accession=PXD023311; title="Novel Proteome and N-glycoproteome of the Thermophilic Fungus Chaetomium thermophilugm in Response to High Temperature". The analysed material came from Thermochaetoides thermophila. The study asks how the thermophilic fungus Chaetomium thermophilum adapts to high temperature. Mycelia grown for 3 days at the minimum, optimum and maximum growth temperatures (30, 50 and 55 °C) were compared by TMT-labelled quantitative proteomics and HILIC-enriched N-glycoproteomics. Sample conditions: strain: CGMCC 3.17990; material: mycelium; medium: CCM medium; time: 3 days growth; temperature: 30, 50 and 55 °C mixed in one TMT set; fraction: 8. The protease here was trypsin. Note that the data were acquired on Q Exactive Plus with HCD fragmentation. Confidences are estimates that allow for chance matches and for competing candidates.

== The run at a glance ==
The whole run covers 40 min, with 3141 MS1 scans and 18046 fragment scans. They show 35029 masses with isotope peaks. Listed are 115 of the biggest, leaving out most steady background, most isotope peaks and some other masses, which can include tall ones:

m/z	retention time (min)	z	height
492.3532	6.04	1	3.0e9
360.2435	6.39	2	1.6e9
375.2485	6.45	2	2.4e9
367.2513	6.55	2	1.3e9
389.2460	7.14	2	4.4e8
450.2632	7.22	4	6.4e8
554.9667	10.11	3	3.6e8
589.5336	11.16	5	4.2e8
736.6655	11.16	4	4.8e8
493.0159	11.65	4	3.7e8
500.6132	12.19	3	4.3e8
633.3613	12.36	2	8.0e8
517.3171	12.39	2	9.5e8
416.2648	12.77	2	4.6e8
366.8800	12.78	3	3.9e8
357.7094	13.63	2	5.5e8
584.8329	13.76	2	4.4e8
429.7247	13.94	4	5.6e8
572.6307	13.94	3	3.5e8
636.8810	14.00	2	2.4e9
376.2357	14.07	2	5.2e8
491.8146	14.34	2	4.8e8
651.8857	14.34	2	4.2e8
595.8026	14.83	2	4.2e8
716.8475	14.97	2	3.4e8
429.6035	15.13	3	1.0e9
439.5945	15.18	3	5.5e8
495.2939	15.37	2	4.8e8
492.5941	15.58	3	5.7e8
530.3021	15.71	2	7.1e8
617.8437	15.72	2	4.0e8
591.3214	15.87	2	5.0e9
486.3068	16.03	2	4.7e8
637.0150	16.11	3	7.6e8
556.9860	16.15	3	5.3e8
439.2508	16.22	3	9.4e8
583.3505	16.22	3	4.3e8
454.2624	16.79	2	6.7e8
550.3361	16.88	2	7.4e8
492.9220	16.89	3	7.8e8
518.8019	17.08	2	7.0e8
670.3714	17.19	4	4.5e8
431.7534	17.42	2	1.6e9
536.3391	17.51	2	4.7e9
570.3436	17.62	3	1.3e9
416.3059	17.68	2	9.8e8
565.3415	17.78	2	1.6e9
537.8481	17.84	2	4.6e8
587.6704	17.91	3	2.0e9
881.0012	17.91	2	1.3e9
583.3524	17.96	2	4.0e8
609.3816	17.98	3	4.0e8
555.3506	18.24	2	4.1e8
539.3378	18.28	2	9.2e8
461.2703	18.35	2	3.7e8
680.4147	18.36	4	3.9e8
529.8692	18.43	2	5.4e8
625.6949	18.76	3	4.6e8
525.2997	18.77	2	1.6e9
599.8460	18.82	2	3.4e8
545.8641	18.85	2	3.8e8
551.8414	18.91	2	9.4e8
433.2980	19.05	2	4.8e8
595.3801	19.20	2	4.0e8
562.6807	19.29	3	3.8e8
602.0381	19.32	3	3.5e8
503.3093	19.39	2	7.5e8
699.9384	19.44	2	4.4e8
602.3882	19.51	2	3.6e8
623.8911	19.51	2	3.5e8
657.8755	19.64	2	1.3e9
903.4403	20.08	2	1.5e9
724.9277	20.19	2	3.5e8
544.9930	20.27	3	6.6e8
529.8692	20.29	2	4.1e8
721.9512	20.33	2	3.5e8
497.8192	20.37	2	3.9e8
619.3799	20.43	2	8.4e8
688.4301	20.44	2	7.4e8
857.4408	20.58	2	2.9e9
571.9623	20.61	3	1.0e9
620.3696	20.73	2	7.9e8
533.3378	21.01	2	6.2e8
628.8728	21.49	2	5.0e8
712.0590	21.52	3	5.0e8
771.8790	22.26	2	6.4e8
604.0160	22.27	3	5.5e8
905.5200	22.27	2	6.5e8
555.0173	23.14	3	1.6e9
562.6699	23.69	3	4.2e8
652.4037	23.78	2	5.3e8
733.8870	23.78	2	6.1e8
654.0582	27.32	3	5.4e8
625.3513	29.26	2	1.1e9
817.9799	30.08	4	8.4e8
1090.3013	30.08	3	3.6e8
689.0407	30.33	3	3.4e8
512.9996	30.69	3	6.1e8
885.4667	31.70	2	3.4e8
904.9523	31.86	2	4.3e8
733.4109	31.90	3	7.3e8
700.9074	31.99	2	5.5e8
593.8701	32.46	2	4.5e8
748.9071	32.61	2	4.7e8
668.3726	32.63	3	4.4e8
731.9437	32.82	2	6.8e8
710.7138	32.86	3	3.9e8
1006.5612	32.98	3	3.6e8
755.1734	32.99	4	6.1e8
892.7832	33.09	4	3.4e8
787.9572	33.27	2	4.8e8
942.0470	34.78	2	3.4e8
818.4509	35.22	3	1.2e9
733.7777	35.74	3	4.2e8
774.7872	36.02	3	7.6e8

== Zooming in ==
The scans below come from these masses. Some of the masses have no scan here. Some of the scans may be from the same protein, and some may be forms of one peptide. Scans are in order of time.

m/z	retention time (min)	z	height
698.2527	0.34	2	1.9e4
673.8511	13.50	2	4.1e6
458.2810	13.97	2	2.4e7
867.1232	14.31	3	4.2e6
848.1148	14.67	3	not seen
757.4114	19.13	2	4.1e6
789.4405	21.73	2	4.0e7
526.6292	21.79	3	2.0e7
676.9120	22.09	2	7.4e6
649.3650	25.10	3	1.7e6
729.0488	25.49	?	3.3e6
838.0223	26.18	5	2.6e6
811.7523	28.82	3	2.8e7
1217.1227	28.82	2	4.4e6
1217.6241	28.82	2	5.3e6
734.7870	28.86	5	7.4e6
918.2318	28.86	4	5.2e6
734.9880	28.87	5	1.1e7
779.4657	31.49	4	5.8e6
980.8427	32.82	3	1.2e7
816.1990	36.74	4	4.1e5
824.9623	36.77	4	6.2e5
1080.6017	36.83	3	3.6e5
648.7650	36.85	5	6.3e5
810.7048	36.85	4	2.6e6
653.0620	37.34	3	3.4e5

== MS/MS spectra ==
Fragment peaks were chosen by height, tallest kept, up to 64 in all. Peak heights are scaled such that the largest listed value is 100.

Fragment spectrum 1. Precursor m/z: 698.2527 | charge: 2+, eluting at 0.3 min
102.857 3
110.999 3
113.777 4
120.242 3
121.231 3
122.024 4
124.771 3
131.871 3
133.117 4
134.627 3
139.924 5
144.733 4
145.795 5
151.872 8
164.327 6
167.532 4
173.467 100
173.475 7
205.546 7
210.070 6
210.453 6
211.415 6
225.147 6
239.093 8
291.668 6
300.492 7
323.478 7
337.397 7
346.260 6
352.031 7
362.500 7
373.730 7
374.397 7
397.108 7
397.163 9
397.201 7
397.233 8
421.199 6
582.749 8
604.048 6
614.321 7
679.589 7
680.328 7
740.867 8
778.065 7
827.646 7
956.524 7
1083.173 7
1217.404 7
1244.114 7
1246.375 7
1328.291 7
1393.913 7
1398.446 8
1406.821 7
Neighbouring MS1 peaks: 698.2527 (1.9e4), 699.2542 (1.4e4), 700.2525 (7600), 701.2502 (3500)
Leading candidate: none found

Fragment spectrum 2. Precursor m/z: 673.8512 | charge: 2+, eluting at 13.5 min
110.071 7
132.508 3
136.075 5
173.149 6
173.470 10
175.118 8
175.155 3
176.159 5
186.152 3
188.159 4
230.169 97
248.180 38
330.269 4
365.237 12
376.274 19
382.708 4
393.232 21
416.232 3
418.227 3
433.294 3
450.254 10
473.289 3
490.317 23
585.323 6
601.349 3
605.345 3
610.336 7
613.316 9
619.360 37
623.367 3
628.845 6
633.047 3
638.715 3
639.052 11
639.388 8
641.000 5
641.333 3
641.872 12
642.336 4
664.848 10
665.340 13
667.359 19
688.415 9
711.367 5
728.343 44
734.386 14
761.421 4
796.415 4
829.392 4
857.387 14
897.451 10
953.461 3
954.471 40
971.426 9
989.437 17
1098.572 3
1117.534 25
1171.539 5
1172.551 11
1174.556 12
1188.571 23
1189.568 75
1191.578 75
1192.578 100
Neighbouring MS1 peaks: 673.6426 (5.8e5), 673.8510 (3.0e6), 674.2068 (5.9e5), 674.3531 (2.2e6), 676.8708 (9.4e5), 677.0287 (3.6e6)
Leading candidate: [TMT6plex]-YGYDENK[TMT6plex], 99%
From: Putative fatty acid binding protein (CTHT_0038410, G0S8K5, Chaetomium thermophilum)
Ions assigned: 136.075 -> immonium Y | 230.169 -> intact tag | 365.237 -> a1 | 376.274 -> y1 | 393.232 -> b1 | 450.254 -> b2 | 473.289 -> y2-NH3 | 490.317 -> y2 | 585.323 -> a3 | 601.349 -> y3-H2O | 613.316 -> b3 | 619.360 -> y3 | 664.848 -> prec-H2O^2 | 665.340 -> prec-NH3^2 | 728.343 -> b4 | 734.386 -> y4 | 829.392 -> a5 | 857.387 -> b5 | 897.451 -> y5 | 954.471 -> y6 | 971.426 -> b6

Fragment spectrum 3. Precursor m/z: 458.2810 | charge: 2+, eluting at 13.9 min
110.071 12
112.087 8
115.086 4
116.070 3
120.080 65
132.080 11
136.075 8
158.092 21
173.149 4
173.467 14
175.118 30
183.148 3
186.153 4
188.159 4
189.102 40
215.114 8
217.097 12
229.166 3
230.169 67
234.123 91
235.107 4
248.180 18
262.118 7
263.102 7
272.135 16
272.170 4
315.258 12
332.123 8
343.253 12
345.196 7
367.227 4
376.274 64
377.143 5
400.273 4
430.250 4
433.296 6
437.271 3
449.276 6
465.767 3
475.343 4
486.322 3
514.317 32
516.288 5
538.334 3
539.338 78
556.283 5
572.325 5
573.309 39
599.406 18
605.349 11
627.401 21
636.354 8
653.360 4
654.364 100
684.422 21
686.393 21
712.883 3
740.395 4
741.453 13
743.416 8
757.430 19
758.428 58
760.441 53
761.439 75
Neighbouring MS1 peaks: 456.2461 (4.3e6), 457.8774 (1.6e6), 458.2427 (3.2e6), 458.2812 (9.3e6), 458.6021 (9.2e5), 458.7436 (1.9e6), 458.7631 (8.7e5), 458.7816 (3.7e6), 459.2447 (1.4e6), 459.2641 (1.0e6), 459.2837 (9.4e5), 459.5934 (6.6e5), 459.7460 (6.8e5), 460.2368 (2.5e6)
Leading candidate: [TMT6plex]-IGGGIGGR, 60% / [TMT6plex]-LGGGLGGR, 35%
Leucine and isoleucine cannot be told apart here.
From: Calponin-homology (CH) domain-containing protein (CTHT_0023450, G0S4T4, Chaetomium thermophilum)
Ions assigned (best match): 112.087 -> immonium R-NH3 | 158.092 -> y1-NH3 | 175.118 -> y1 | 215.114 -> y2-NH3 | 230.169 -> intact tag | 272.135 -> y3-NH3 | 315.258 -> a1 | 343.253 -> b1 | 400.273 -> b2 | 449.276 -> prec-H2O^2 | 486.322 -> a4 | 514.317 -> b4 | 516.288 -> y6 | 556.283 -> y7-NH3 | 573.309 -> y7 | 599.406 -> a5 | 627.401 -> b5 | 684.422 -> b6

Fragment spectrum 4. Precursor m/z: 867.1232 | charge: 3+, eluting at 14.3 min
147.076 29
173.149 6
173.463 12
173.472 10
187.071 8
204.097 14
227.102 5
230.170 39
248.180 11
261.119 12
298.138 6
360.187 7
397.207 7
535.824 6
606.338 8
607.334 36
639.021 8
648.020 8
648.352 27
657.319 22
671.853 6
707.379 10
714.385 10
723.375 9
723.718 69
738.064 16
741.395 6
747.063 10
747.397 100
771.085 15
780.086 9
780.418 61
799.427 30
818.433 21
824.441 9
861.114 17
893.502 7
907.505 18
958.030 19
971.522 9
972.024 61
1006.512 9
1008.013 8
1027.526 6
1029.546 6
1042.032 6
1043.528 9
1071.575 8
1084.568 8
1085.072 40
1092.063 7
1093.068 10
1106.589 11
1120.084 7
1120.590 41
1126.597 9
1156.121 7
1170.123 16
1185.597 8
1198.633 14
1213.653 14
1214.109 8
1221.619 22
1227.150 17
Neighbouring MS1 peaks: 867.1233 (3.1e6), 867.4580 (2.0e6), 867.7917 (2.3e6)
Leading candidate: [TMT6plex]-AK[TMT6plex]YGYD[Carbamidomethyl]ENK[TMT6plex]EPEAVGGQ, 70%
From: Putative fatty acid binding protein (CTHT_0038410, G0S8K5, Chaetomium thermophilum), if the peptide is right
Ions assigned: 147.076 -> y1 | 187.071 -> y2-NH3 | 204.097 -> y2 | 230.170 -> intact tag | 261.119 -> y3 | 298.138 -> int(PEA) | 360.187 -> y4 | 397.207 -> int(PEAV) | 607.334 -> b6^2 | 657.319 -> y7 | 671.853 -> b7^2 | 861.114 -> prec-H2O^3 | 907.505 -> b9^2 | 972.024 -> b10^2 | 1085.072 -> b12^2 | 1120.590 -> b13^2 | 1126.597 -> y9-NH3 | 1170.123 -> b14^2 | 1198.633 -> b15^2 | 1213.653 -> b6 | 1227.150 -> b16^2

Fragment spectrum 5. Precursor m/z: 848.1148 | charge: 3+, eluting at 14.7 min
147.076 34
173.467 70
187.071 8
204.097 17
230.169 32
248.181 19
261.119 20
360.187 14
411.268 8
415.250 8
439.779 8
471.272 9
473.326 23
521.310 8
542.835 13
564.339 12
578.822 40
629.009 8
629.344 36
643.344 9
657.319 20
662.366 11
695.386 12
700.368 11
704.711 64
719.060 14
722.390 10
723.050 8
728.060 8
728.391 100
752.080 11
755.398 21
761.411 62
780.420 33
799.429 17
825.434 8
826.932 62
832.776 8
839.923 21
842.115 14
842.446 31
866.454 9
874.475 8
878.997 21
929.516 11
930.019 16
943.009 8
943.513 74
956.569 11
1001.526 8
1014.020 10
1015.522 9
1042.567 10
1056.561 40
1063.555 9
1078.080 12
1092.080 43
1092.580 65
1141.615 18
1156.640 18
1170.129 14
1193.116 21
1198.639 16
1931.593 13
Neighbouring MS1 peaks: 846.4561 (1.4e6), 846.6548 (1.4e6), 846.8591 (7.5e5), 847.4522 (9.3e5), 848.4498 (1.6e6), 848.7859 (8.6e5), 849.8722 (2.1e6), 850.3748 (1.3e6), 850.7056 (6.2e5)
Leading candidate: [TMT6plex]-AK[TMT6plex]YGYDENK[TMT6plex]EPEAVGGQ, 99%
From: Putative fatty acid binding protein (CTHT_0038410, G0S8K5, Chaetomium thermophilum)
Ions assigned: 147.076 -> y1 | 187.071 -> y2-NH3 | 204.097 -> y2 | 230.169 -> intact tag | 261.119 -> y3 | 360.187 -> y4 | 411.268 -> b3^2 | 439.779 -> b4^2 | 521.310 -> b5^2 | 578.822 -> b6^2 | 643.344 -> b7^2 | 657.319 -> y7 | 700.368 -> b8^2 | 842.115 -> prec-H2O^3 | 842.446 -> prec-NH3^3 | 878.997 -> b9^2 | 943.513 -> b10^2 | 1056.561 -> b12^2 | 1092.080 -> b13^2 | 1092.580 -> b13^2 13C | 1141.615 -> b14^2 | 1156.640 -> b6 | 1170.129 -> b15^2 | 1198.639 -> b16^2

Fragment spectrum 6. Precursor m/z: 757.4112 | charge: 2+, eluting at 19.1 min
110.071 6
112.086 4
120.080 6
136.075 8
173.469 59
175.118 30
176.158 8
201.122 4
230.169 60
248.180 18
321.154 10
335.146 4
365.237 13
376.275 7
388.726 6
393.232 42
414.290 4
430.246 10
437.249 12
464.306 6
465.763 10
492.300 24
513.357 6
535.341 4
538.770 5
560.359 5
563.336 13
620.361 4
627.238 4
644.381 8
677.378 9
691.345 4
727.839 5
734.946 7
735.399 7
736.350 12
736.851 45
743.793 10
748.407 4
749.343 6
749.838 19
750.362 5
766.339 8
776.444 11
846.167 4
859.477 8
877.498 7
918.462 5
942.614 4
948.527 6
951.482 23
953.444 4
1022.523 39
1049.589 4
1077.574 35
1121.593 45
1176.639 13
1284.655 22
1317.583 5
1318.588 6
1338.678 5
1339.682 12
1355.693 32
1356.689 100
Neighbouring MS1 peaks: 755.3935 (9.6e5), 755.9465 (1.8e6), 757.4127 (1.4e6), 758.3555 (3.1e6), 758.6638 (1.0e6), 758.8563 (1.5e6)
Leading candidate: [TMT6plex]-YVAGGVTAEVYR, 99%
From: cyclin-dependent kinase (CTHT_0036610, G0S7K2, Chaetomium thermophilum)
Ions assigned: 112.086 -> immonium R-NH3 | 136.075 -> immonium Y | 175.118 -> y1 | 230.169 -> intact tag | 321.154 -> y2-NH3 | 365.237 -> a1 | 393.232 -> b1 | 437.249 -> y3 | 464.306 -> a2 | 492.300 -> b2 | 535.341 -> a3 | 563.336 -> b3 | 620.361 -> b4 | 677.378 -> b5 | 748.407 -> prec-H2O^2 | 776.444 -> b6 | 859.477 -> b7-H2O | 877.498 -> b7 | 948.527 -> b8 | 951.482 -> y9 | 1022.523 -> y10 | 1077.574 -> b9 | 1121.593 -> y11 | 1176.639 -> b10

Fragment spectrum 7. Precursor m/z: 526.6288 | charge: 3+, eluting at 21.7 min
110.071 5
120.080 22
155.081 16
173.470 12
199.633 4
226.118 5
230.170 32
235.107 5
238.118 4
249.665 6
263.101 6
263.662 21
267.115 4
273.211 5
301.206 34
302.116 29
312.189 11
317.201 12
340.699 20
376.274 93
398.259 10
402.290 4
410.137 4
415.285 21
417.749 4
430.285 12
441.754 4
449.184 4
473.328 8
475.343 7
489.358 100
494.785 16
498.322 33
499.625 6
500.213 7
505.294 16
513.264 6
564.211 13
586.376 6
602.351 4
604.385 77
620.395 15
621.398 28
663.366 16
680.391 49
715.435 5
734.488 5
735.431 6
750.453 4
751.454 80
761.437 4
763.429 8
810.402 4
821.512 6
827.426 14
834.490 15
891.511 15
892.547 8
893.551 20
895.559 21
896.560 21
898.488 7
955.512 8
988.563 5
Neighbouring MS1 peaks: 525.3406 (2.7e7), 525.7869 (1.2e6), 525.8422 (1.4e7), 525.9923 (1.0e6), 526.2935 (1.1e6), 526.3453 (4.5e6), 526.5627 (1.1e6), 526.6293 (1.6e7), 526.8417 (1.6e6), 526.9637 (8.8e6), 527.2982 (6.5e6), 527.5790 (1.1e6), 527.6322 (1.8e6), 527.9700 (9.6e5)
Leading candidate: [TMT6plex]-APQPGM[Oxidation]FDLK[TMT6plex], 99%
From: Putative fatty acid binding protein (CTHT_0038410, G0S8K5, Chaetomium thermophilum)
Ions assigned: 120.080 -> immonium F | 155.081 -> int(PG) | 226.118 -> int(PQ) | 230.170 -> intact tag | 235.107 -> int(FD-CO) | 263.101 -> int(FD) | 273.211 -> a1 | 301.206 -> b1 | 302.116 -> int(PGM[Oxidation]) | 376.274 -> y1 | 398.259 -> b2 | 410.137 -> int(M[Oxidation]FD) | 449.184 -> int(PGM[Oxidation]F) | 489.358 -> y2 | 498.322 -> a3 | 505.294 -> prec-CH4SO^3 | 564.211 -> int(PGM[Oxidation]FD) | 586.376 -> y3-H2O | 604.385 -> y3 | 663.366 -> b5-NH3 | 680.391 -> b5 | 751.454 -> y4 | 763.429 -> b6-CH4SO | 810.402 -> b6-NH3 | 827.426 -> b6 | 834.490 -> y5-CH4SO | 891.511 -> y6-CH4SO | 898.488 -> y5 | 955.512 -> y6 | 988.563 -> y7-CH4SO

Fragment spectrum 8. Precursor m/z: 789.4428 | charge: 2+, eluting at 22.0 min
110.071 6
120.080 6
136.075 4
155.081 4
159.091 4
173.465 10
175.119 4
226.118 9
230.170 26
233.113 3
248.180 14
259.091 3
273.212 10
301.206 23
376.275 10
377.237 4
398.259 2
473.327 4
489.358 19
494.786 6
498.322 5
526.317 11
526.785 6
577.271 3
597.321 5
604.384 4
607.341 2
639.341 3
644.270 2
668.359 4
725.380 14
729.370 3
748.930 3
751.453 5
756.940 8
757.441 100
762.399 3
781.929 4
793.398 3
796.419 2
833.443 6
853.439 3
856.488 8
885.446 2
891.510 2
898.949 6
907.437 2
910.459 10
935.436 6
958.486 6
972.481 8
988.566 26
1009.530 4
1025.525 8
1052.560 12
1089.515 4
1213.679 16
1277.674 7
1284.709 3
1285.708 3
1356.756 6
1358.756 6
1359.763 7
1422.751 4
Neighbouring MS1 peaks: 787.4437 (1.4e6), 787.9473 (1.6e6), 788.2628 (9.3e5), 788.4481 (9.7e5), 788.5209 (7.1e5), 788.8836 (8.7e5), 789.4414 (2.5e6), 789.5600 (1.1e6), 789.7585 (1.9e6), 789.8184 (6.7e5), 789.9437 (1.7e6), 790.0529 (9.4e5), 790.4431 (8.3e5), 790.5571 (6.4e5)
Same neutral mass as scan 7, at another charge and at about the same time. Recurring here: scan 7's b1, b2, y1, y2, y3 and y4.
Leading candidate: [TMT6plex]-APQPGM[Oxidation]FDLK[TMT6plex], 99%
From: Putative fatty acid binding protein (CTHT_0038410, G0S8K5, Chaetomium thermophilum)
Ions assigned: 120.080 -> immonium F | 230.170 -> intact tag | 273.212 -> a1 | 301.206 -> b1 | 376.275 -> y1 | 398.259 -> b2 | 489.358 -> y2 | 494.786 -> y7-CH4SO^2 | 498.322 -> a3 | 526.317 -> b3 | 526.785 -> y7^2 | 604.384 -> y3 | 607.341 -> y9-CH4SO^2 | 639.341 -> y9^2 | 751.453 -> y4 | 757.441 -> prec-CH4SO^2 | 891.510 -> y6-CH4SO | 988.566 -> y7-CH4SO | 1025.525 -> b8-CH4SO | 1052.560 -> y7 | 1089.515 -> b8 | 1213.679 -> y9-CH4SO | 1277.674 -> y9

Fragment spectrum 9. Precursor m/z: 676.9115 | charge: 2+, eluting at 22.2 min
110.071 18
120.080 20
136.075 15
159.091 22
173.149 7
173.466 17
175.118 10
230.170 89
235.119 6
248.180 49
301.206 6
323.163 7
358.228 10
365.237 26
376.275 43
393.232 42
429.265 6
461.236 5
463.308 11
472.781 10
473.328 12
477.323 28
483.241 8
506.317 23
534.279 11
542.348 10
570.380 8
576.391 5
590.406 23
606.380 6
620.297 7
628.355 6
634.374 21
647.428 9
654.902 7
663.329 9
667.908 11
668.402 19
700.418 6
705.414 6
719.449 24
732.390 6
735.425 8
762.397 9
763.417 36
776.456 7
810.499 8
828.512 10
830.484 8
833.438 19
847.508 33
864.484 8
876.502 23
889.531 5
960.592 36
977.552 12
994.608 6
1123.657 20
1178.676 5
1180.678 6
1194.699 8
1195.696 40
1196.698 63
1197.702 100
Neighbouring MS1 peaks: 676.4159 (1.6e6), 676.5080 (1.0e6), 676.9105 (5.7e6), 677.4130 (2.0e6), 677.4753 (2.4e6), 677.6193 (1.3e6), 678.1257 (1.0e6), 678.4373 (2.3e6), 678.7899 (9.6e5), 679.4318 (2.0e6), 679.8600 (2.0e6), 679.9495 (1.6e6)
Leading candidate: [TMT6plex]-LFSGETLK[TMT6plex], 30% / [TMT6plex]-LFSGELTK[TMT6plex], 20%
The order of two neighbouring residues is in doubt.
From: C2H2-type domain-containing protein (CTHT_0023000, G0S4J0, Chaetomium thermophilum), if the peptide is right
Ions assigned (best match): 120.080 -> immonium F | 230.170 -> intact tag | 376.275 -> y1 | 590.406 -> y3 | 606.380 -> a4 | 634.374 -> b4 | 667.908 -> prec-H2O^2 | 668.402 -> prec-NH3^2 | 719.449 -> y4 | 735.425 -> a5 | 763.417 -> b5 | 977.552 -> b7

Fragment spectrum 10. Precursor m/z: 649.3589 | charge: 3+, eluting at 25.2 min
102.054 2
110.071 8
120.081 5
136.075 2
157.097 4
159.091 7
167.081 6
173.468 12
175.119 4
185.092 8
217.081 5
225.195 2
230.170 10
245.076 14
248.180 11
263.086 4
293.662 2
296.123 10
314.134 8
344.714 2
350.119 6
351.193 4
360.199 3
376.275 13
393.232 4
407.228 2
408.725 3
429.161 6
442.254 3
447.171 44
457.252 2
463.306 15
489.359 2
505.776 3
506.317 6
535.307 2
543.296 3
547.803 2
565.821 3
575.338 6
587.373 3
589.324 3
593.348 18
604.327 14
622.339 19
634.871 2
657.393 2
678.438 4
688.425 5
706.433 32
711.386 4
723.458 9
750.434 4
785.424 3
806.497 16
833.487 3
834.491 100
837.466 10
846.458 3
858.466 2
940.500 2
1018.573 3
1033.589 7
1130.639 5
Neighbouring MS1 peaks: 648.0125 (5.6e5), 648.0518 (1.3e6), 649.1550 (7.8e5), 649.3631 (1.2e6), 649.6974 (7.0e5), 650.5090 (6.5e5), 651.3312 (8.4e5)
Leading candidate: [TMT6plex]-FGTSPPPPVSTWSK[TMT6plex], 90%
From: Calponin-homology (CH) domain-containing protein (CTHT_0023450, G0S4T4, Chaetomium thermophilum)
Ions assigned: 120.081 -> immonium F | 159.091 -> immonium W | 230.170 -> intact tag | 376.275 -> y1 | 463.306 -> y2 | 535.307 -> b3 | 565.821 -> y8^2 | 604.327 -> b4-H2O | 622.339 -> b4 | 750.434 -> y4 | 785.424 -> y13^2 | 837.466 -> y5 | 1033.589 -> y7 | 1130.639 -> y8

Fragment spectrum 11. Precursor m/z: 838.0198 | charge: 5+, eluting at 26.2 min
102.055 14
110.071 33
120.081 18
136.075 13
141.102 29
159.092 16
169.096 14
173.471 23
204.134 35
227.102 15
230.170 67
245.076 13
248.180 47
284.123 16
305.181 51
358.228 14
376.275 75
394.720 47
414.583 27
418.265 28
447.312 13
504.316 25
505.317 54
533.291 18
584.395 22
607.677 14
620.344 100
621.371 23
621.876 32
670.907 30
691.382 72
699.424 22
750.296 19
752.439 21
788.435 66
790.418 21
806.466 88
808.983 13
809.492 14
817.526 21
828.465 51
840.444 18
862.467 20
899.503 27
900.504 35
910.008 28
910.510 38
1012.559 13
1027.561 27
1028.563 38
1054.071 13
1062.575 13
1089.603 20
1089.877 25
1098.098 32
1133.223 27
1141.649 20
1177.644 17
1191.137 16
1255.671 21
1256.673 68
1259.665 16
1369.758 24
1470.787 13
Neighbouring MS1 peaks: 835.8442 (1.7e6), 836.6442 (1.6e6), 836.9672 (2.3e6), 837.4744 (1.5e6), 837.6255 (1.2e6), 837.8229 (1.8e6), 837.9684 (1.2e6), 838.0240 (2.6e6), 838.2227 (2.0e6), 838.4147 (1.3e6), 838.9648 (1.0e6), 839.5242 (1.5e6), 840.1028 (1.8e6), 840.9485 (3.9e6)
Leading candidate: [TMT6plex]-AFTTK[TMT6plex]PHVYISDFGTAWHPEFSSSDEPADEK[TMT6plex] via the M+2 peak, 99%
From: cyclin-dependent kinase (CTHT_0036610, G0S7K2, Chaetomium thermophilum)
Ions assigned: 102.055 -> immonium E | 110.071 -> immonium H | 120.081 -> immonium F | 136.075 -> immonium Y | 141.102 -> int(PA-CO) | 159.092 -> immonium W | 169.096 -> int(PA) | 227.102 -> int(PE) | 230.170 -> intact tag | 245.076 -> int(DE) | 284.123 -> int(PAD) | 376.275 -> y1 | 394.720 -> y5^2 | 414.583 -> b7^3 | 504.316 -> b5^2 | 505.317 -> y2 | 620.344 -> y3 | 621.371 -> b7^2 | 621.876 -> b7^2 13C | 670.907 -> b8^2 | 691.382 -> y4 | 752.439 -> b9^2 | 788.435 -> y5 | 808.983 -> b10^2 | 910.008 -> b12^2 | 910.510 -> b12^2 13C | 1054.071 -> b15-NH3^2 | 1062.575 -> b15^2 | 1089.877 -> b25^3 | 1098.098 -> b16^2 | 1191.137 -> b17^2 | 1259.665 -> b18^2

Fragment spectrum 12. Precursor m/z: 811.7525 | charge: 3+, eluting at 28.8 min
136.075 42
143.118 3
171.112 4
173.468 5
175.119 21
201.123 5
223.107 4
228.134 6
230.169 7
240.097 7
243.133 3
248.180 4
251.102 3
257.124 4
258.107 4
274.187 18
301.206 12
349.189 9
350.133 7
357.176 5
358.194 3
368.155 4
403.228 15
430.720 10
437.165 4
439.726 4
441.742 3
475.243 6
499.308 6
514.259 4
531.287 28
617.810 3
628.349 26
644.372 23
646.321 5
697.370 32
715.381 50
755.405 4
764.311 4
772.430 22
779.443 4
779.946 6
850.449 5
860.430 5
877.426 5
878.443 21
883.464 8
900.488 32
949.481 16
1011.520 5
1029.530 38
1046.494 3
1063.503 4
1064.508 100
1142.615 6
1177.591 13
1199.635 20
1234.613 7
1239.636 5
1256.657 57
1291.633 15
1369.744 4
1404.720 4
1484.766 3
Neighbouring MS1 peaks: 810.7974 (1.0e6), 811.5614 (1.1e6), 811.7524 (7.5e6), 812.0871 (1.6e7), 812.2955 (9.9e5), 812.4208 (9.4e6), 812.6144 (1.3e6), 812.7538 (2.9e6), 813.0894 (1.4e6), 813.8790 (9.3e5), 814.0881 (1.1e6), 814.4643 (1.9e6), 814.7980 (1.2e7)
Leading candidate: [TMT6plex]-APTESYADIGGLEQQIQEVR, 99%
From: 26S proteasome regulatory subunit 4 homolog (CTHT_0068820, G0SH60, Chaetomium thermophilum)
Ions assigned: 136.075 -> immonium Y | 143.118 -> int(IG-CO) | 171.112 -> int(IG) | 175.119 -> y1 | 223.107 -> int(SY-CO) | 228.134 -> int(IGG) | 230.169 -> intact tag | 240.097 -> int(EQ-H2O) | 243.133 -> int(LE) | 251.102 -> int(SY) | 257.124 -> int(QQ) | 258.107 -> int(EQ) | 274.187 -> y2 | 301.206 -> b1 | 350.133 -> int(YAD) | 357.176 -> int(QEV) | 403.228 -> y3 | 437.165 -> int(SYAD) | 441.742 -> y7-H2O^2 | 499.308 -> b3 | 514.259 -> y4-NH3 | 531.287 -> y4 | 628.349 -> b4 | 644.372 -> y5 | 697.370 -> b5-H2O | 715.381 -> b5 | 755.405 -> y6-NH3 | 772.430 -> y6 | 850.449 -> a6 | 860.430 -> b6-H2O | 878.443 -> b6 | 883.464 -> y7-NH3 | 900.488 -> y7 | 949.481 -> b7 | 1011.520 -> y8-H2O | 1029.530 -> y8 | 1046.494 -> b8-H2O | 1064.508 -> b8 | 1142.615 -> y9 | 1177.591 -> b9 | 1199.635 -> y10 | 1234.613 -> b10 | 1239.636 -> y11-NH3 | 1256.657 -> y11 | 1291.633 -> b11 | 1369.744 -> y12 | 1404.720 -> b12 | 1484.766 -> y13

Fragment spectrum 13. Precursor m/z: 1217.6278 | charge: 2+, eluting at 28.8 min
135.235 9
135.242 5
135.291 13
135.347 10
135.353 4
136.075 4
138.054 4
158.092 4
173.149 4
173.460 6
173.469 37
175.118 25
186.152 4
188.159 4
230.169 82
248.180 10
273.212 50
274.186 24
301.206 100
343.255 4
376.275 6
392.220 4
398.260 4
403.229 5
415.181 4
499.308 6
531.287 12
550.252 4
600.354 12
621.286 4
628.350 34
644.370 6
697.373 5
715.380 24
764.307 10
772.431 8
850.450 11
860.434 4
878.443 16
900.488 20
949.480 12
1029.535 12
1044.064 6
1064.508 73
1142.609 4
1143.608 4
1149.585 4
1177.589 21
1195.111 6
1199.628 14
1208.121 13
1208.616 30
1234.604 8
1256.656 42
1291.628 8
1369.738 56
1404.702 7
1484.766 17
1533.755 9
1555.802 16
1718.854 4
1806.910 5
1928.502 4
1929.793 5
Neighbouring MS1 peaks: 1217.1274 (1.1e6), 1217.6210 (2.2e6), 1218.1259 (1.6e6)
Leading candidate: [TMT6plex]-APTESYADIGGLEQQIQEVR via the M+1 peak, 99%
From: 26S proteasome regulatory subunit 4 homolog (CTHT_0068820, G0SH60, Chaetomium thermophilum)
Ions assigned: 136.075 -> immonium Y | 158.092 -> y1-NH3 | 175.118 -> y1 | 230.169 -> intact tag | 273.212 -> a1 | 274.186 -> y2 | 301.206 -> b1 | 398.260 -> b2 | 403.229 -> y3 | 415.181 -> int(PTES) | 499.308 -> b3 | 531.287 -> y4 | 600.354 -> a4 | 628.350 -> b4 | 644.370 -> y5 | 697.373 -> b5-H2O | 715.380 -> b5 | 772.431 -> y6 | 850.450 -> a6 | 860.434 -> b6-H2O | 878.443 -> b6 | 900.488 -> y7 | 949.480 -> b7 | 1029.535 -> y8 | 1064.508 -> b8 | 1142.609 -> y9 | 1143.608 -> y9 13C | 1177.589 -> b9 | 1199.628 -> y10 | 1208.121 -> prec-H2O^2 | 1208.616 -> prec-NH3^2 | 1234.604 -> b10 | 1256.656 -> y11 | 1291.628 -> b11 | 1369.738 -> y12 | 1484.766 -> y13 | 1533.755 -> b13 | 1555.802 -> y14 | 1718.854 -> y15

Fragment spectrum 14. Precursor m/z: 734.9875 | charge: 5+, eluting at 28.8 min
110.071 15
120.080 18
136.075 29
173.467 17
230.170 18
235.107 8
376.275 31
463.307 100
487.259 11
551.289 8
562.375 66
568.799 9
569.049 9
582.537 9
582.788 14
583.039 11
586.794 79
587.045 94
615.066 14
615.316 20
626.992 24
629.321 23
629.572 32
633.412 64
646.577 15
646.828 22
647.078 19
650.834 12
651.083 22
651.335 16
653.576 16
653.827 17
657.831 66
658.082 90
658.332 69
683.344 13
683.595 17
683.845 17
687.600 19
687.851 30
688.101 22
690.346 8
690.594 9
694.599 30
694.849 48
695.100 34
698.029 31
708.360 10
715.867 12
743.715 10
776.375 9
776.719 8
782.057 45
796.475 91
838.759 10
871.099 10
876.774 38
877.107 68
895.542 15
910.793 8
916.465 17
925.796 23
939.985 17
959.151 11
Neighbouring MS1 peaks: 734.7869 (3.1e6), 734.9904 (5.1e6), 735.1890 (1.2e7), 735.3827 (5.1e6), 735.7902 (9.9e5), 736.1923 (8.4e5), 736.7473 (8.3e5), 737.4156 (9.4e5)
Leading candidate: [TMT6plex]-FPMRPDRPTWHLDVNHDLGNFVYAVSK[TMT6plex] via the M+1 peak, 90%
From: NmrA-like domain-containing protein (CTHT_0072310, G0SFV9, Chaetomium thermophilum)
Ions assigned: 110.071 -> immonium H | 120.080 -> immonium F | 136.075 -> immonium Y | 230.170 -> intact tag | 376.275 -> y1 | 463.307 -> y2 | 487.259 -> b6^2 | 562.375 -> y3 | 626.992 -> b13^3 | 633.412 -> y4 | 698.029 -> b15^3 | 743.715 -> b16^3 | 782.057 -> b17^3 | 796.475 -> y5 | 838.759 -> b19^3 | 876.774 -> b20^3 | 877.107 -> b20^3 13C | 895.542 -> y6 | 925.796 -> b21^3 | 939.985 -> b13^2

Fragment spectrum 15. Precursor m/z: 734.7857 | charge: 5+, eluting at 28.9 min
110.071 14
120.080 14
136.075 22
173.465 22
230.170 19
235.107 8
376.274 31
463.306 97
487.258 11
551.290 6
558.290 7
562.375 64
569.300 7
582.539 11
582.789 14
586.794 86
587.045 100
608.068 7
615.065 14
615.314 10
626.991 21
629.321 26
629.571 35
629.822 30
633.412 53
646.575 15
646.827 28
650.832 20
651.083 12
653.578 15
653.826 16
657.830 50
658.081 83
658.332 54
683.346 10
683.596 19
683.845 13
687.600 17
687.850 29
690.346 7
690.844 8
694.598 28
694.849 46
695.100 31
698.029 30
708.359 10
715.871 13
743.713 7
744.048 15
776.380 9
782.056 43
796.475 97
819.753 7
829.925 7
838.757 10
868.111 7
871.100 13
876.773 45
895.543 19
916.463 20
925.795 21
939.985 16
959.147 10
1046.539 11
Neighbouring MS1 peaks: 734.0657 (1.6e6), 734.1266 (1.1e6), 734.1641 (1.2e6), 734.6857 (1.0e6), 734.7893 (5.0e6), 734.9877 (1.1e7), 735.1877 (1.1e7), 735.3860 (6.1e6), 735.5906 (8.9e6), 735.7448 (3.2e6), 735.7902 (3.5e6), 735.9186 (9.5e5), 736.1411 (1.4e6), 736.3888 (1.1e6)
Leading candidate: [TMT6plex]-FPMRPDRPTWHLDVNHDLGNFVYAVSK[TMT6plex], 99%
From: NmrA-like domain-containing protein (CTHT_0072310, G0SFV9, Chaetomium thermophilum)
Ions assigned: 110.071 -> immonium H | 120.080 -> immonium F | 136.075 -> immonium Y | 230.170 -> intact tag | 376.274 -> y1 | 463.306 -> y2 | 487.258 -> b6^2 | 562.375 -> y3 | 626.991 -> b13^3 | 633.412 -> y4 | 698.029 -> b15^3 | 743.713 -> b16^3 | 744.048 -> b16^3 13C | 782.056 -> b17^3 | 796.475 -> y5 | 819.753 -> b18^3 | 838.757 -> b19^3 | 876.773 -> b20^3 | 895.543 -> y6 | 925.795 -> b21^3 | 939.985 -> b13^2 | 1046.539 -> b15^2

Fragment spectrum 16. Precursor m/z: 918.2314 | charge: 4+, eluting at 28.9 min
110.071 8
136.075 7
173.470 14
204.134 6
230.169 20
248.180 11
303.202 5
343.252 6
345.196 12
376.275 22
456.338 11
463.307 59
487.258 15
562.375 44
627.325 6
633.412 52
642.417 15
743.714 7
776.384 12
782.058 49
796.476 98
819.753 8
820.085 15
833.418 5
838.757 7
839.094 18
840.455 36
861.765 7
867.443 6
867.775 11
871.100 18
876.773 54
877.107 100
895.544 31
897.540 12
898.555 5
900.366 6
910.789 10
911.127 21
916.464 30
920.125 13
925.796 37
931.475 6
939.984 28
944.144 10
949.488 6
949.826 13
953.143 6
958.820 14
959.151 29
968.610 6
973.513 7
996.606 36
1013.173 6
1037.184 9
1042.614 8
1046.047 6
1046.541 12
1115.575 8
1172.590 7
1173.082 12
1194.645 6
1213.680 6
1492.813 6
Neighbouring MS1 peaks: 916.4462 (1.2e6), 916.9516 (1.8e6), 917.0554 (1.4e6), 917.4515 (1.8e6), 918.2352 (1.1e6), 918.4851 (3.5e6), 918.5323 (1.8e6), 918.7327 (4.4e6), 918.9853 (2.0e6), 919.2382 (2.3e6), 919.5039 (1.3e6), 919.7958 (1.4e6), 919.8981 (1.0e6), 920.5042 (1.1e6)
The same neutral mass as scan 15, in a different charge state and at about the same time. Recurring here: that scan's b20^3, b21^3, y1, y2, y3, y4, y5 and y6.
Leading candidate: [TMT6plex]-FPMRPDRPTWHLDVNHDLGNFVYAVSK[TMT6plex], 99%
From: NmrA-like domain-containing protein (CTHT_0072310, G0SFV9, Chaetomium thermophilum)
Ions assigned: 110.071 -> immonium H | 136.075 -> immonium Y | 230.169 -> intact tag | 376.275 -> y1 | 463.307 -> y2 | 487.258 -> b6^2 | 562.375 -> y3 | 633.412 -> y4 | 743.714 -> b16^3 | 782.058 -> b17^3 | 796.476 -> y5 | 819.753 -> b18^3 | 820.085 -> b18^3 13C | 838.757 -> b19^3 | 839.094 -> b19^3 13C | 876.773 -> b20^3 | 877.107 -> b20^3 13C | 895.544 -> y6 | 925.796 -> b21^3 | 931.475 -> b13-NH3^2 | 939.984 -> b13^2 | 958.820 -> b22^3 | 959.151 -> b22^3 13C | 973.513 -> b6 | 1013.173 -> b23^3 | 1042.614 -> y7 | 1046.541 -> b15^2 | 1172.590 -> b17^2 | 1173.082 -> b17^2 13C | 1213.680 -> y9

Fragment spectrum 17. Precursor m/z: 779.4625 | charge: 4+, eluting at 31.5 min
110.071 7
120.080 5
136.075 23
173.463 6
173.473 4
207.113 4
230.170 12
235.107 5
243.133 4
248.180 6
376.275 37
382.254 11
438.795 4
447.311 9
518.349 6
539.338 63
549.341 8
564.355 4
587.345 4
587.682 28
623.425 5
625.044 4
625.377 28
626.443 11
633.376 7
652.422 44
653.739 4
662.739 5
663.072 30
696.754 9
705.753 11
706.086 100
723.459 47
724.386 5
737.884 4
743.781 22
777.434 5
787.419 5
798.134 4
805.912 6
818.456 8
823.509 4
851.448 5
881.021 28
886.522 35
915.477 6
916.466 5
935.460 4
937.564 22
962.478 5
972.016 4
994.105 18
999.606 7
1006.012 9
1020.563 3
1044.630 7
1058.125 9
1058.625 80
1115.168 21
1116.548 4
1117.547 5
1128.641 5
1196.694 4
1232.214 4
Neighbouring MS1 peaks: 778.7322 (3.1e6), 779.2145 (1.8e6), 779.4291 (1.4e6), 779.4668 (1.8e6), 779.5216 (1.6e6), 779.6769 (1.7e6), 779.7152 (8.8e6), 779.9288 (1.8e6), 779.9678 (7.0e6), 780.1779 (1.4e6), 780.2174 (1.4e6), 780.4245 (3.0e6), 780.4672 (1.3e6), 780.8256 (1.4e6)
Leading candidate: [TMT6plex]-K[TMT6plex]LTSK[TMT6plex]PSTDDLLEIYALYK[TMT6plex], 99%
From: Putative fatty acid binding protein (CTHT_0038410, G0S8K5, Chaetomium thermophilum)
Ions assigned: 136.075 -> immonium Y | 207.113 -> int(YA-CO) | 230.170 -> intact tag | 235.107 -> int(YA) | 243.133 -> int(LE) | 376.275 -> y1 | 539.338 -> y2 | 549.341 -> b9^3 | 587.682 -> b10^3 | 623.425 -> b5^2 | 625.377 -> b11^3 | 652.422 -> y3 | 663.072 -> b12^3 | 706.086 -> b13^3 | 723.459 -> y4 | 743.781 -> b14^3 | 798.134 -> b15^3 | 823.509 -> b9^2 | 881.021 -> b10^2 | 886.522 -> y5 | 937.564 -> b11^2 | 994.105 -> b12^2 | 999.606 -> y6 | 1058.625 -> b13^2 | 1115.168 -> b14^2 | 1128.641 -> y7 | 1196.694 -> b15^2 | 1232.214 -> b16^2

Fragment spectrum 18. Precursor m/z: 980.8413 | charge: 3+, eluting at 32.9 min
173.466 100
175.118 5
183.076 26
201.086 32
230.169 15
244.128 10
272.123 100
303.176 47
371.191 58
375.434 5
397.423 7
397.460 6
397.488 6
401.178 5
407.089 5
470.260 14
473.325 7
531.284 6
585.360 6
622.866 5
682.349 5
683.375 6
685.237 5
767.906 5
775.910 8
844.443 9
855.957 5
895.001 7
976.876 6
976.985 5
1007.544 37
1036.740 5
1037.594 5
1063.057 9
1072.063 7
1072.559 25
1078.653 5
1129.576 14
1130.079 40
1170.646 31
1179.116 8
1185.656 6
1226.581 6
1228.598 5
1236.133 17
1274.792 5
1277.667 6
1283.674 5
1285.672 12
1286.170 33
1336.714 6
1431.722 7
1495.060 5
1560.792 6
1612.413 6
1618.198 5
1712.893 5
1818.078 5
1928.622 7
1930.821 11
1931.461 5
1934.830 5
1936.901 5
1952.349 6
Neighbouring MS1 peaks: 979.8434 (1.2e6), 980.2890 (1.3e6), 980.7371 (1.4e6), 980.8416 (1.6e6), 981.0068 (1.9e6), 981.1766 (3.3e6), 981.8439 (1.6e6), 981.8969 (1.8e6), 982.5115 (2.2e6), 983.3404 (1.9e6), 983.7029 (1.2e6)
Leading candidate: [Acetyl]-SAAVVNVDEPEK[TMT6plex]MEPTLQSILDQR, 99%
From: Arsenite translocating ATPase-like protein (CTHT_0061710, G0SFE0, Chaetomium thermophilum)
Ions assigned: 175.118 -> y1 | 183.076 -> b2-H2O | 201.086 -> b2 | 230.169 -> intact tag | 244.128 -> a3 | 272.123 -> b3 | 303.176 -> y2 | 371.191 -> b4 | 401.178 -> y3-NH3 | 470.260 -> b5 | 531.284 -> y4 | 683.375 -> b7 | 844.443 -> int(PEK[TMT6plex]ME) | 1007.544 -> y15^2 | 1063.057 -> y16-H2O^2 | 1072.063 -> y16^2 | 1129.576 -> y17^2 | 1170.646 -> y10 | 1179.116 -> y18^2 | 1236.133 -> y19^2 | 1285.672 -> y20^2 | 1286.170 -> y20^2 13C

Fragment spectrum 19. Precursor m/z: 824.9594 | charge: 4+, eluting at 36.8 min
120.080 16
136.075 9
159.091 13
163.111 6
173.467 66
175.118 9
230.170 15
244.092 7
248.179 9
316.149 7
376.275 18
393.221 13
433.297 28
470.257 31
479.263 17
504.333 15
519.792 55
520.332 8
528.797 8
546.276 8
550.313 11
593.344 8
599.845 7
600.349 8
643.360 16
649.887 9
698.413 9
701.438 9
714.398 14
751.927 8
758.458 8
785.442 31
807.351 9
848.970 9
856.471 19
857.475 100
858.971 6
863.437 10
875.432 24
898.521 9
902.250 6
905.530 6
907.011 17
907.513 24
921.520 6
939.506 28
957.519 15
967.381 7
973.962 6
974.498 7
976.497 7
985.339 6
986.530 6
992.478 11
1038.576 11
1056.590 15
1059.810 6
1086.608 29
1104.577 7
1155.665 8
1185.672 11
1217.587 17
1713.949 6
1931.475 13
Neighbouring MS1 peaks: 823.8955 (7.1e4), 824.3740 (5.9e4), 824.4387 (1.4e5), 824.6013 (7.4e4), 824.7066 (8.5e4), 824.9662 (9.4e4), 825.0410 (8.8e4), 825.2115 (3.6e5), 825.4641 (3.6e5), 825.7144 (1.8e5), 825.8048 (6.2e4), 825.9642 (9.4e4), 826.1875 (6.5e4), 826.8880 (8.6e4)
Leading candidate: [TMT6plex]-NIADAAATVVDTLVPNGFLVSTLSH[Carbamidomethyl]AGK[TMT6plex], 90%
From: NmrA-like domain-containing protein (CTHT_0072310, G0SFV9, Chaetomium thermophilum)
Ions assigned: 120.080 -> immonium F | 230.170 -> intact tag | 316.149 -> int(VDT) | 376.275 -> y1 | 433.297 -> y2 | 504.333 -> y3 | 593.344 -> y9^2 | 643.360 -> b4 | 649.887 -> y10^2 | 698.413 -> y4 | 714.398 -> b5 | 751.927 -> y12^2 | 785.442 -> b6 | 848.970 -> y14-NH3^2 | 856.471 -> b7 | 857.475 -> y14^2 | 898.521 -> y6 | 907.011 -> y15^2 | 907.513 -> y15^2 13C | 939.506 -> b8-H2O | 957.519 -> b8 | 1038.576 -> b9-H2O | 1056.590 -> b9 | 1086.608 -> y8 | 1155.665 -> b10 | 1185.672 -> y9 | 1713.949 -> y14

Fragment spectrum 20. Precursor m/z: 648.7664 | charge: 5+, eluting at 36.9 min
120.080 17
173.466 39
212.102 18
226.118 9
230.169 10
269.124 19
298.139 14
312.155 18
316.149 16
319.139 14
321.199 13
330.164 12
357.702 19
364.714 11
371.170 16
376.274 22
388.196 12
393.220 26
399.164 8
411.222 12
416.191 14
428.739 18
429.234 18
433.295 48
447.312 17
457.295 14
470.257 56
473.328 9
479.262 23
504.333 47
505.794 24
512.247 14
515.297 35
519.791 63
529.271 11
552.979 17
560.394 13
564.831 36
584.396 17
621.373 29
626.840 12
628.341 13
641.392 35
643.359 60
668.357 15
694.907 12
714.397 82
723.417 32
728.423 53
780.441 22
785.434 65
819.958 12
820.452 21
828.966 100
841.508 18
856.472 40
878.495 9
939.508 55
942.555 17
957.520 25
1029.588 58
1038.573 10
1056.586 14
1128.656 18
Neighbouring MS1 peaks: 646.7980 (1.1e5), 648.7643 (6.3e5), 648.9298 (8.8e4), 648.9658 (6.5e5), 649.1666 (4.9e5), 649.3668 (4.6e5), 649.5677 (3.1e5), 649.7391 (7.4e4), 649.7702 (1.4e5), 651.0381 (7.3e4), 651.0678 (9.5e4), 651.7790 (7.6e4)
Relative to scan 19, the neutral mass is about 57.01 Da lighter. Recurring here: scan 19's b5, b6, b7, b8, b9, y1, y2 and y3. Shifted by that mass, divided by the ion's charge: scan 19's y4 to 641.392, y6 to 841.508, y8 to 1029.588, y9 to 1128.656, y9^2 to 564.831.
Leading candidate: [TMT6plex]-NIADAAATVVDTLVPNGFLVSTLSHAGK[TMT6plex], 99%
From: NmrA-like domain-containing protein (CTHT_0072310, G0SFV9, Chaetomium thermophilum)
Ions assigned: 120.080 -> immonium F | 212.102 -> int(PN) | 230.169 -> intact tag | 269.124 -> int(PNG) | 298.139 -> int(VDT-H2O) | 312.155 -> int(DTL-H2O) | 316.149 -> int(VDT) | 319.139 -> int(NGF) | 321.199 -> y4^2 | 330.164 -> int(DTL) | 364.714 -> y5^2 | 376.274 -> y1 | 416.191 -> int(PNGF) | 429.234 -> int(VDTL) | 433.295 -> y2 | 457.295 -> b2 | 504.333 -> y3 | 515.297 -> y8^2 | 552.979 -> y14^3 | 564.831 -> y9^2 | 621.373 -> y10^2 | 628.341 -> int(PNGFLV) | 641.392 -> y4 | 643.359 -> b4 | 694.907 -> y11^2 | 714.397 -> b5 | 723.417 -> y12^2 | 728.423 -> y5 | 780.441 -> y13^2 | 785.434 -> b6 | 819.958 -> y14-H2O^2 | 820.452 -> y14-NH3^2 | 828.966 -> y14^2 | 841.508 -> y6 | 856.472 -> b7 | 878.495 -> y15^2 | 939.508 -> b8-H2O | 942.555 -> y7 | 957.520 -> b8 | 1029.588 -> y8 | 1038.573 -> b9-H2O | 1056.586 -> b9 | 1128.656 -> y9

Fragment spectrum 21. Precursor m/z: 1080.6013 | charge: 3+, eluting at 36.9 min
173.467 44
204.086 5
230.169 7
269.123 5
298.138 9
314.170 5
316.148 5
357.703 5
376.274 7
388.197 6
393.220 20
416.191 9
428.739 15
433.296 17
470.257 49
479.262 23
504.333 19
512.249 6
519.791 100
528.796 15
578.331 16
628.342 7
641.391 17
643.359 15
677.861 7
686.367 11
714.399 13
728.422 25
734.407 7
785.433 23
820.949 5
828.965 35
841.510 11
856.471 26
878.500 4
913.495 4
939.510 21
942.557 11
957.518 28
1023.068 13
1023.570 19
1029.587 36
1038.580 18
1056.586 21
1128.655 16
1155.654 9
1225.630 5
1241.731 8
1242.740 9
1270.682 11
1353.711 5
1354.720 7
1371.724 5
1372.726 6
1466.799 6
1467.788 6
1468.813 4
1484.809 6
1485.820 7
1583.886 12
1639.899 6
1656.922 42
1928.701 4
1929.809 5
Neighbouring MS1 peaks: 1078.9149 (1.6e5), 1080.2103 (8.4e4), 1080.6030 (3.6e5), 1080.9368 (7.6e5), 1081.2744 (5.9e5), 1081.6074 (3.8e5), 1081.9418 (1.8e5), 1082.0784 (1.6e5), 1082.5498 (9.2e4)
Same neutral mass as scan 20, in a different charge state and at about the same time. Shared peaks include that scan's y4, y5, y6, y7, y8, y9, y14^2 and y15^2.
Leading candidate: [TMT6plex]-NIADAAATVVDTLVPNGFLVSTLSHAGK[TMT6plex], 99%
From: NmrA-like domain-containing protein (CTHT_0072310, G0SFV9, Chaetomium thermophilum)
Ions assigned: 230.169 -> intact tag | 269.123 -> int(PNG) | 298.138 -> int(VDT-H2O) | 314.170 -> int(VVD) | 316.148 -> int(VDT) | 376.274 -> y1 | 416.191 -> int(PNGF) | 433.296 -> y2 | 504.333 -> y3 | 628.342 -> int(PNGFLV) | 641.391 -> y4 | 643.359 -> b4 | 714.399 -> b5 | 728.422 -> y5 | 785.433 -> b6 | 828.965 -> y14^2 | 841.510 -> y6 | 856.471 -> b7 | 878.500 -> y15^2 | 939.510 -> b8-H2O | 942.557 -> y7 | 957.518 -> b8 | 1029.587 -> y8 | 1038.580 -> b9-H2O | 1056.586 -> b9 | 1128.655 -> y9 | 1155.654 -> b10 | 1241.731 -> y10 | 1242.740 -> y10 13C | 1270.682 -> b11 | 1353.711 -> b12-H2O | 1354.720 -> b12-H2O 13C | 1371.724 -> b12 | 1372.726 -> b12 13C | 1466.799 -> b13-H2O | 1467.788 -> b13-NH3 | 1484.809 -> b13 | 1485.820 -> b13 13C | 1583.886 -> b14 | 1639.899 -> y14-NH3 | 1656.922 -> y14

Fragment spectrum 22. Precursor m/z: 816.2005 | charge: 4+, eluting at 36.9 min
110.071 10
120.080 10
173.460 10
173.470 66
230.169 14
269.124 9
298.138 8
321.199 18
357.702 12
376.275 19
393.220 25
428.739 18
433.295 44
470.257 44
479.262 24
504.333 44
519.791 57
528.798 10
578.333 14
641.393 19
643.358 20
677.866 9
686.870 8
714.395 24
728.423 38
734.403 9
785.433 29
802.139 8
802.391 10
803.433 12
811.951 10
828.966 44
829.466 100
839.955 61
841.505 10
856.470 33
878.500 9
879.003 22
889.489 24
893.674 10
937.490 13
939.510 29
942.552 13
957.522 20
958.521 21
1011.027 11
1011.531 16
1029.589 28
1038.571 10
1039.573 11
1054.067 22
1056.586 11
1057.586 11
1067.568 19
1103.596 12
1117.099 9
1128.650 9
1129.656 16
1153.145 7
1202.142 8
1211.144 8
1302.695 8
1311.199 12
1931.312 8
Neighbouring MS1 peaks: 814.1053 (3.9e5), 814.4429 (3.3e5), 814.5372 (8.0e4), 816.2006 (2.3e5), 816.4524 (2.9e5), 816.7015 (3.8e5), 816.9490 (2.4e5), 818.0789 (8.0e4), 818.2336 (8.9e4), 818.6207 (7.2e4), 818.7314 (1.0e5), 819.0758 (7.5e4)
Against scan 20, the neutral mass is about 21.98 Da heavier. Shared peaks include that scan's y4^2, y5, y6, y7, y8, y9, y14^2 and y15^2.
Leading candidate: [TMT6plex]-NIADAAATVVDTLVPNGFLVSTLSHAGK[TMT6plex] with a sodium ion in place of a proton (+21.982 Da) (unlocalised), 90%
From: NmrA-like domain-containing protein (CTHT_0072310, G0SFV9, Chaetomium thermophilum)
Ions assigned: 110.071 -> immonium H | 120.080 -> immonium F | 230.169 -> intact tag | 269.124 -> int(PNG) | 321.199 -> y4^2 | 376.275 -> y1 | 433.295 -> y2 | 504.333 -> y3 | 641.393 -> y4 | 643.358 -> b4 | 714.395 -> b5 | 728.423 -> y5 | 785.433 -> b6 | 811.951 -> prec-NH3^4 | 828.966 -> y14^2 | 841.505 -> y6 | 856.470 -> b7 | 878.500 -> y15^2 | 939.510 -> b8-H2O | 942.552 -> y7 | 957.522 -> b8 | 958.521 -> b8 13C | 1029.589 -> y8 | 1038.571 -> b9-H2O | 1039.573 -> b9-H2O 13C | 1054.067 -> y18^2 | 1056.586 -> b9 | 1057.586 -> b9 13C | 1103.596 -> y19^2 | 1128.650 -> y9 | 1153.145 -> y20^2

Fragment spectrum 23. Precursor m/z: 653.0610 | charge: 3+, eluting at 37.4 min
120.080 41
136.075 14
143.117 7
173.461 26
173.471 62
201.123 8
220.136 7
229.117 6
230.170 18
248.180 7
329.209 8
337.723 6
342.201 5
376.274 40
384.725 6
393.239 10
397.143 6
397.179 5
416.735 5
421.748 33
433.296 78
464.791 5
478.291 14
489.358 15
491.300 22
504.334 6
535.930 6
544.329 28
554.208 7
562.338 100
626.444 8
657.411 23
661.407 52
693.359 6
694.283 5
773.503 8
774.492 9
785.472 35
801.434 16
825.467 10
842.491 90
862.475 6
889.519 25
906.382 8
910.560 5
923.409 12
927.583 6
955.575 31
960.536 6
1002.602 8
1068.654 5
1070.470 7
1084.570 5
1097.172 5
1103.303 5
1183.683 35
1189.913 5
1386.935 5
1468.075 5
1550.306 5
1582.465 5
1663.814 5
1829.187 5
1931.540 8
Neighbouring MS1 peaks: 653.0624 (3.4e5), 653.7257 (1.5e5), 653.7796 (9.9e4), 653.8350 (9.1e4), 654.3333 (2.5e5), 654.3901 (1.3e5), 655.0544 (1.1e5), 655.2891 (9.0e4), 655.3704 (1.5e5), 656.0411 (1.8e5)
Leading candidate: [TMT6plex]-SINLQGILDLVEGK[TMT6plex], 99%
From: Citrate synthase (CTHT_0010810, G0S0Q0, Chaetomium thermophilum)
Ions assigned: 201.123 -> int(LD-CO) | 229.117 -> int(LD) | 230.170 -> intact tag | 342.201 -> int(ILD) | 376.274 -> y1 | 433.296 -> y2 | 544.329 -> b3 | 562.338 -> y3 | 657.411 -> b4 | 661.407 -> y4 | 774.492 -> y5 | 785.472 -> b5 | 825.467 -> b6-NH3 | 842.491 -> b6 | 889.519 -> y6 | 927.583 -> a7 | 955.575 -> b7 | 1002.602 -> y7 | 1068.654 -> b8 | 1183.683 -> b9

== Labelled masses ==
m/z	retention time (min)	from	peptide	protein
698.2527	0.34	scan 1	unlabelled	-
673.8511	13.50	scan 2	[TMT6plex]-YGYDENK[TMT6plex]	Putative fatty acid binding protein (G0S8K5)
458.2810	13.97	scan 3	[TMT6plex]-IGGGIGGR (I or L uncertain)	Calponin-homology (CH) domain-containing protein (G0S4T4)
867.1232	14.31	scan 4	[TMT6plex]-AK[TMT6plex]YGYD[Carbamidomethyl]ENK[TMT6plex]EPEAVGGQ (uncertain)	Putative fatty acid binding protein (G0S8K5), if the peptide is right
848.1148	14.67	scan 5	[TMT6plex]-AK[TMT6plex]YGYDENK[TMT6plex]EPEAVGGQ	Putative fatty acid binding protein (G0S8K5)
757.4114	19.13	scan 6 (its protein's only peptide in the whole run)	[TMT6plex]-YVAGGVTAEVYR	cyclin-dependent kinase (G0S7K2) (rests on one peptide)
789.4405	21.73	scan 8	[TMT6plex]-APQPGM[Oxidation]FDLK[TMT6plex]	Putative fatty acid binding protein (G0S8K5)
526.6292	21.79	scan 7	[TMT6plex]-APQPGM[Oxidation]FDLK[TMT6plex]	Putative fatty acid binding protein (G0S8K5)
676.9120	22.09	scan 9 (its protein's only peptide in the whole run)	[TMT6plex]-LFSGETLK[TMT6plex] (only a guess)	C2H2-type domain-containing protein (G0S4J0), if the peptide is right (rests on one peptide)
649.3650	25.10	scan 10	[TMT6plex]-FGTSPPPPVSTWSK[TMT6plex]	Calponin-homology (CH) domain-containing protein (G0S4T4)
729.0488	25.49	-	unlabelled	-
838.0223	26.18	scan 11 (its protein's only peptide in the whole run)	[TMT6plex]-AFTTK[TMT6plex]PHVYISDFGTAWHPEFSSSDEPADEK[TMT6plex] via the M+2 peak	cyclin-dependent kinase (G0S7K2) (rests on one peptide)
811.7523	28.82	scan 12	[TMT6plex]-APTESYADIGGLEQQIQEVR	26S proteasome regulatory subunit 4 homolog (G0SH60)
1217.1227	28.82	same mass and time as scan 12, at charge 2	[TMT6plex]-APTESYADIGGLEQQIQEVR	26S proteasome regulatory subunit 4 homolog (G0SH60)
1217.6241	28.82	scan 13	[TMT6plex]-APTESYADIGGLEQQIQEVR via the M+1 peak	26S proteasome regulatory subunit 4 homolog (G0SH60)
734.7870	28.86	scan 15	[TMT6plex]-FPMRPDRPTWHLDVNHDLGNFVYAVSK[TMT6plex]	NmrA-like domain-containing protein (G0SFV9)
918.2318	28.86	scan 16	[TMT6plex]-FPMRPDRPTWHLDVNHDLGNFVYAVSK[TMT6plex]	NmrA-like domain-containing protein (G0SFV9)
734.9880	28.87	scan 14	[TMT6plex]-FPMRPDRPTWHLDVNHDLGNFVYAVSK[TMT6plex] via the M+1 peak	NmrA-like domain-containing protein (G0SFV9)
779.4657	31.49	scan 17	[TMT6plex]-K[TMT6plex]LTSK[TMT6plex]PSTDDLLEIYALYK[TMT6plex]	Putative fatty acid binding protein (G0S8K5)
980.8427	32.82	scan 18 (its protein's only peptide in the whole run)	[Acetyl]-SAAVVNVDEPEK[TMT6plex]MEPTLQSILDQR	Arsenite translocating ATPase-like protein (G0SFE0) (rests on one peptide)
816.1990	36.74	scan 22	[TMT6plex]-NIADAAATVVDTLVPNGFLVSTLSHAGK[TMT6plex] with a sodium ion in place of a proton (+21.982 Da); the site is not settled	NmrA-like domain-containing protein (G0SFV9)
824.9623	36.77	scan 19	[TMT6plex]-NIADAAATVVDTLVPNGFLVSTLSH[Carbamidomethyl]AGK[TMT6plex]	NmrA-like domain-containing protein (G0SFV9)
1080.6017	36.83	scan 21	[TMT6plex]-NIADAAATVVDTLVPNGFLVSTLSHAGK[TMT6plex]	NmrA-like domain-containing protein (G0SFV9)
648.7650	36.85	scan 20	[TMT6plex]-NIADAAATVVDTLVPNGFLVSTLSHAGK[TMT6plex]	NmrA-like domain-containing protein (G0SFV9)
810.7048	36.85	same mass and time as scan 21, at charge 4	[TMT6plex]-NIADAAATVVDTLVPNGFLVSTLSHAGK[TMT6plex]	NmrA-like domain-containing protein (G0SFV9)
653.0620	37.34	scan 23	[TMT6plex]-SINLQGILDLVEGK[TMT6plex]	Citrate synthase (G0S0Q0)

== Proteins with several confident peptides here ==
- Scans 2, 5, 7, 8 and 17: 4 peptides of Putative fatty acid binding protein (CTHT_0038410, G0S8K5, Chaetomium thermophilum). These scans cover residues 17-35, 45-54 and 88-104 of its 104 residues. Scan 4 may belong here too.
- Scans 3 and 10: 2 peptides of Calponin-homology (CH) domain-containing protein (CTHT_0023450, G0S4T4, Chaetomium thermophilum). These scans cover residues 206-219 and 653-660 of its 700 residues.
- Scans 6 and 11: 2 peptides of cyclin-dependent kinase (CTHT_0036610, G0S7K2, Chaetomium thermophilum). These scans cover residues 90-101 and 214-244 of its 390 residues.
- Scans 14, 15, 16, 19, 20, 21 and 22: 2 peptides of NmrA-like domain-containing protein (CTHT_0072310, G0SFV9, Chaetomium thermophilum). These scans cover residues 121-148 and 221-247 of its 356 residues.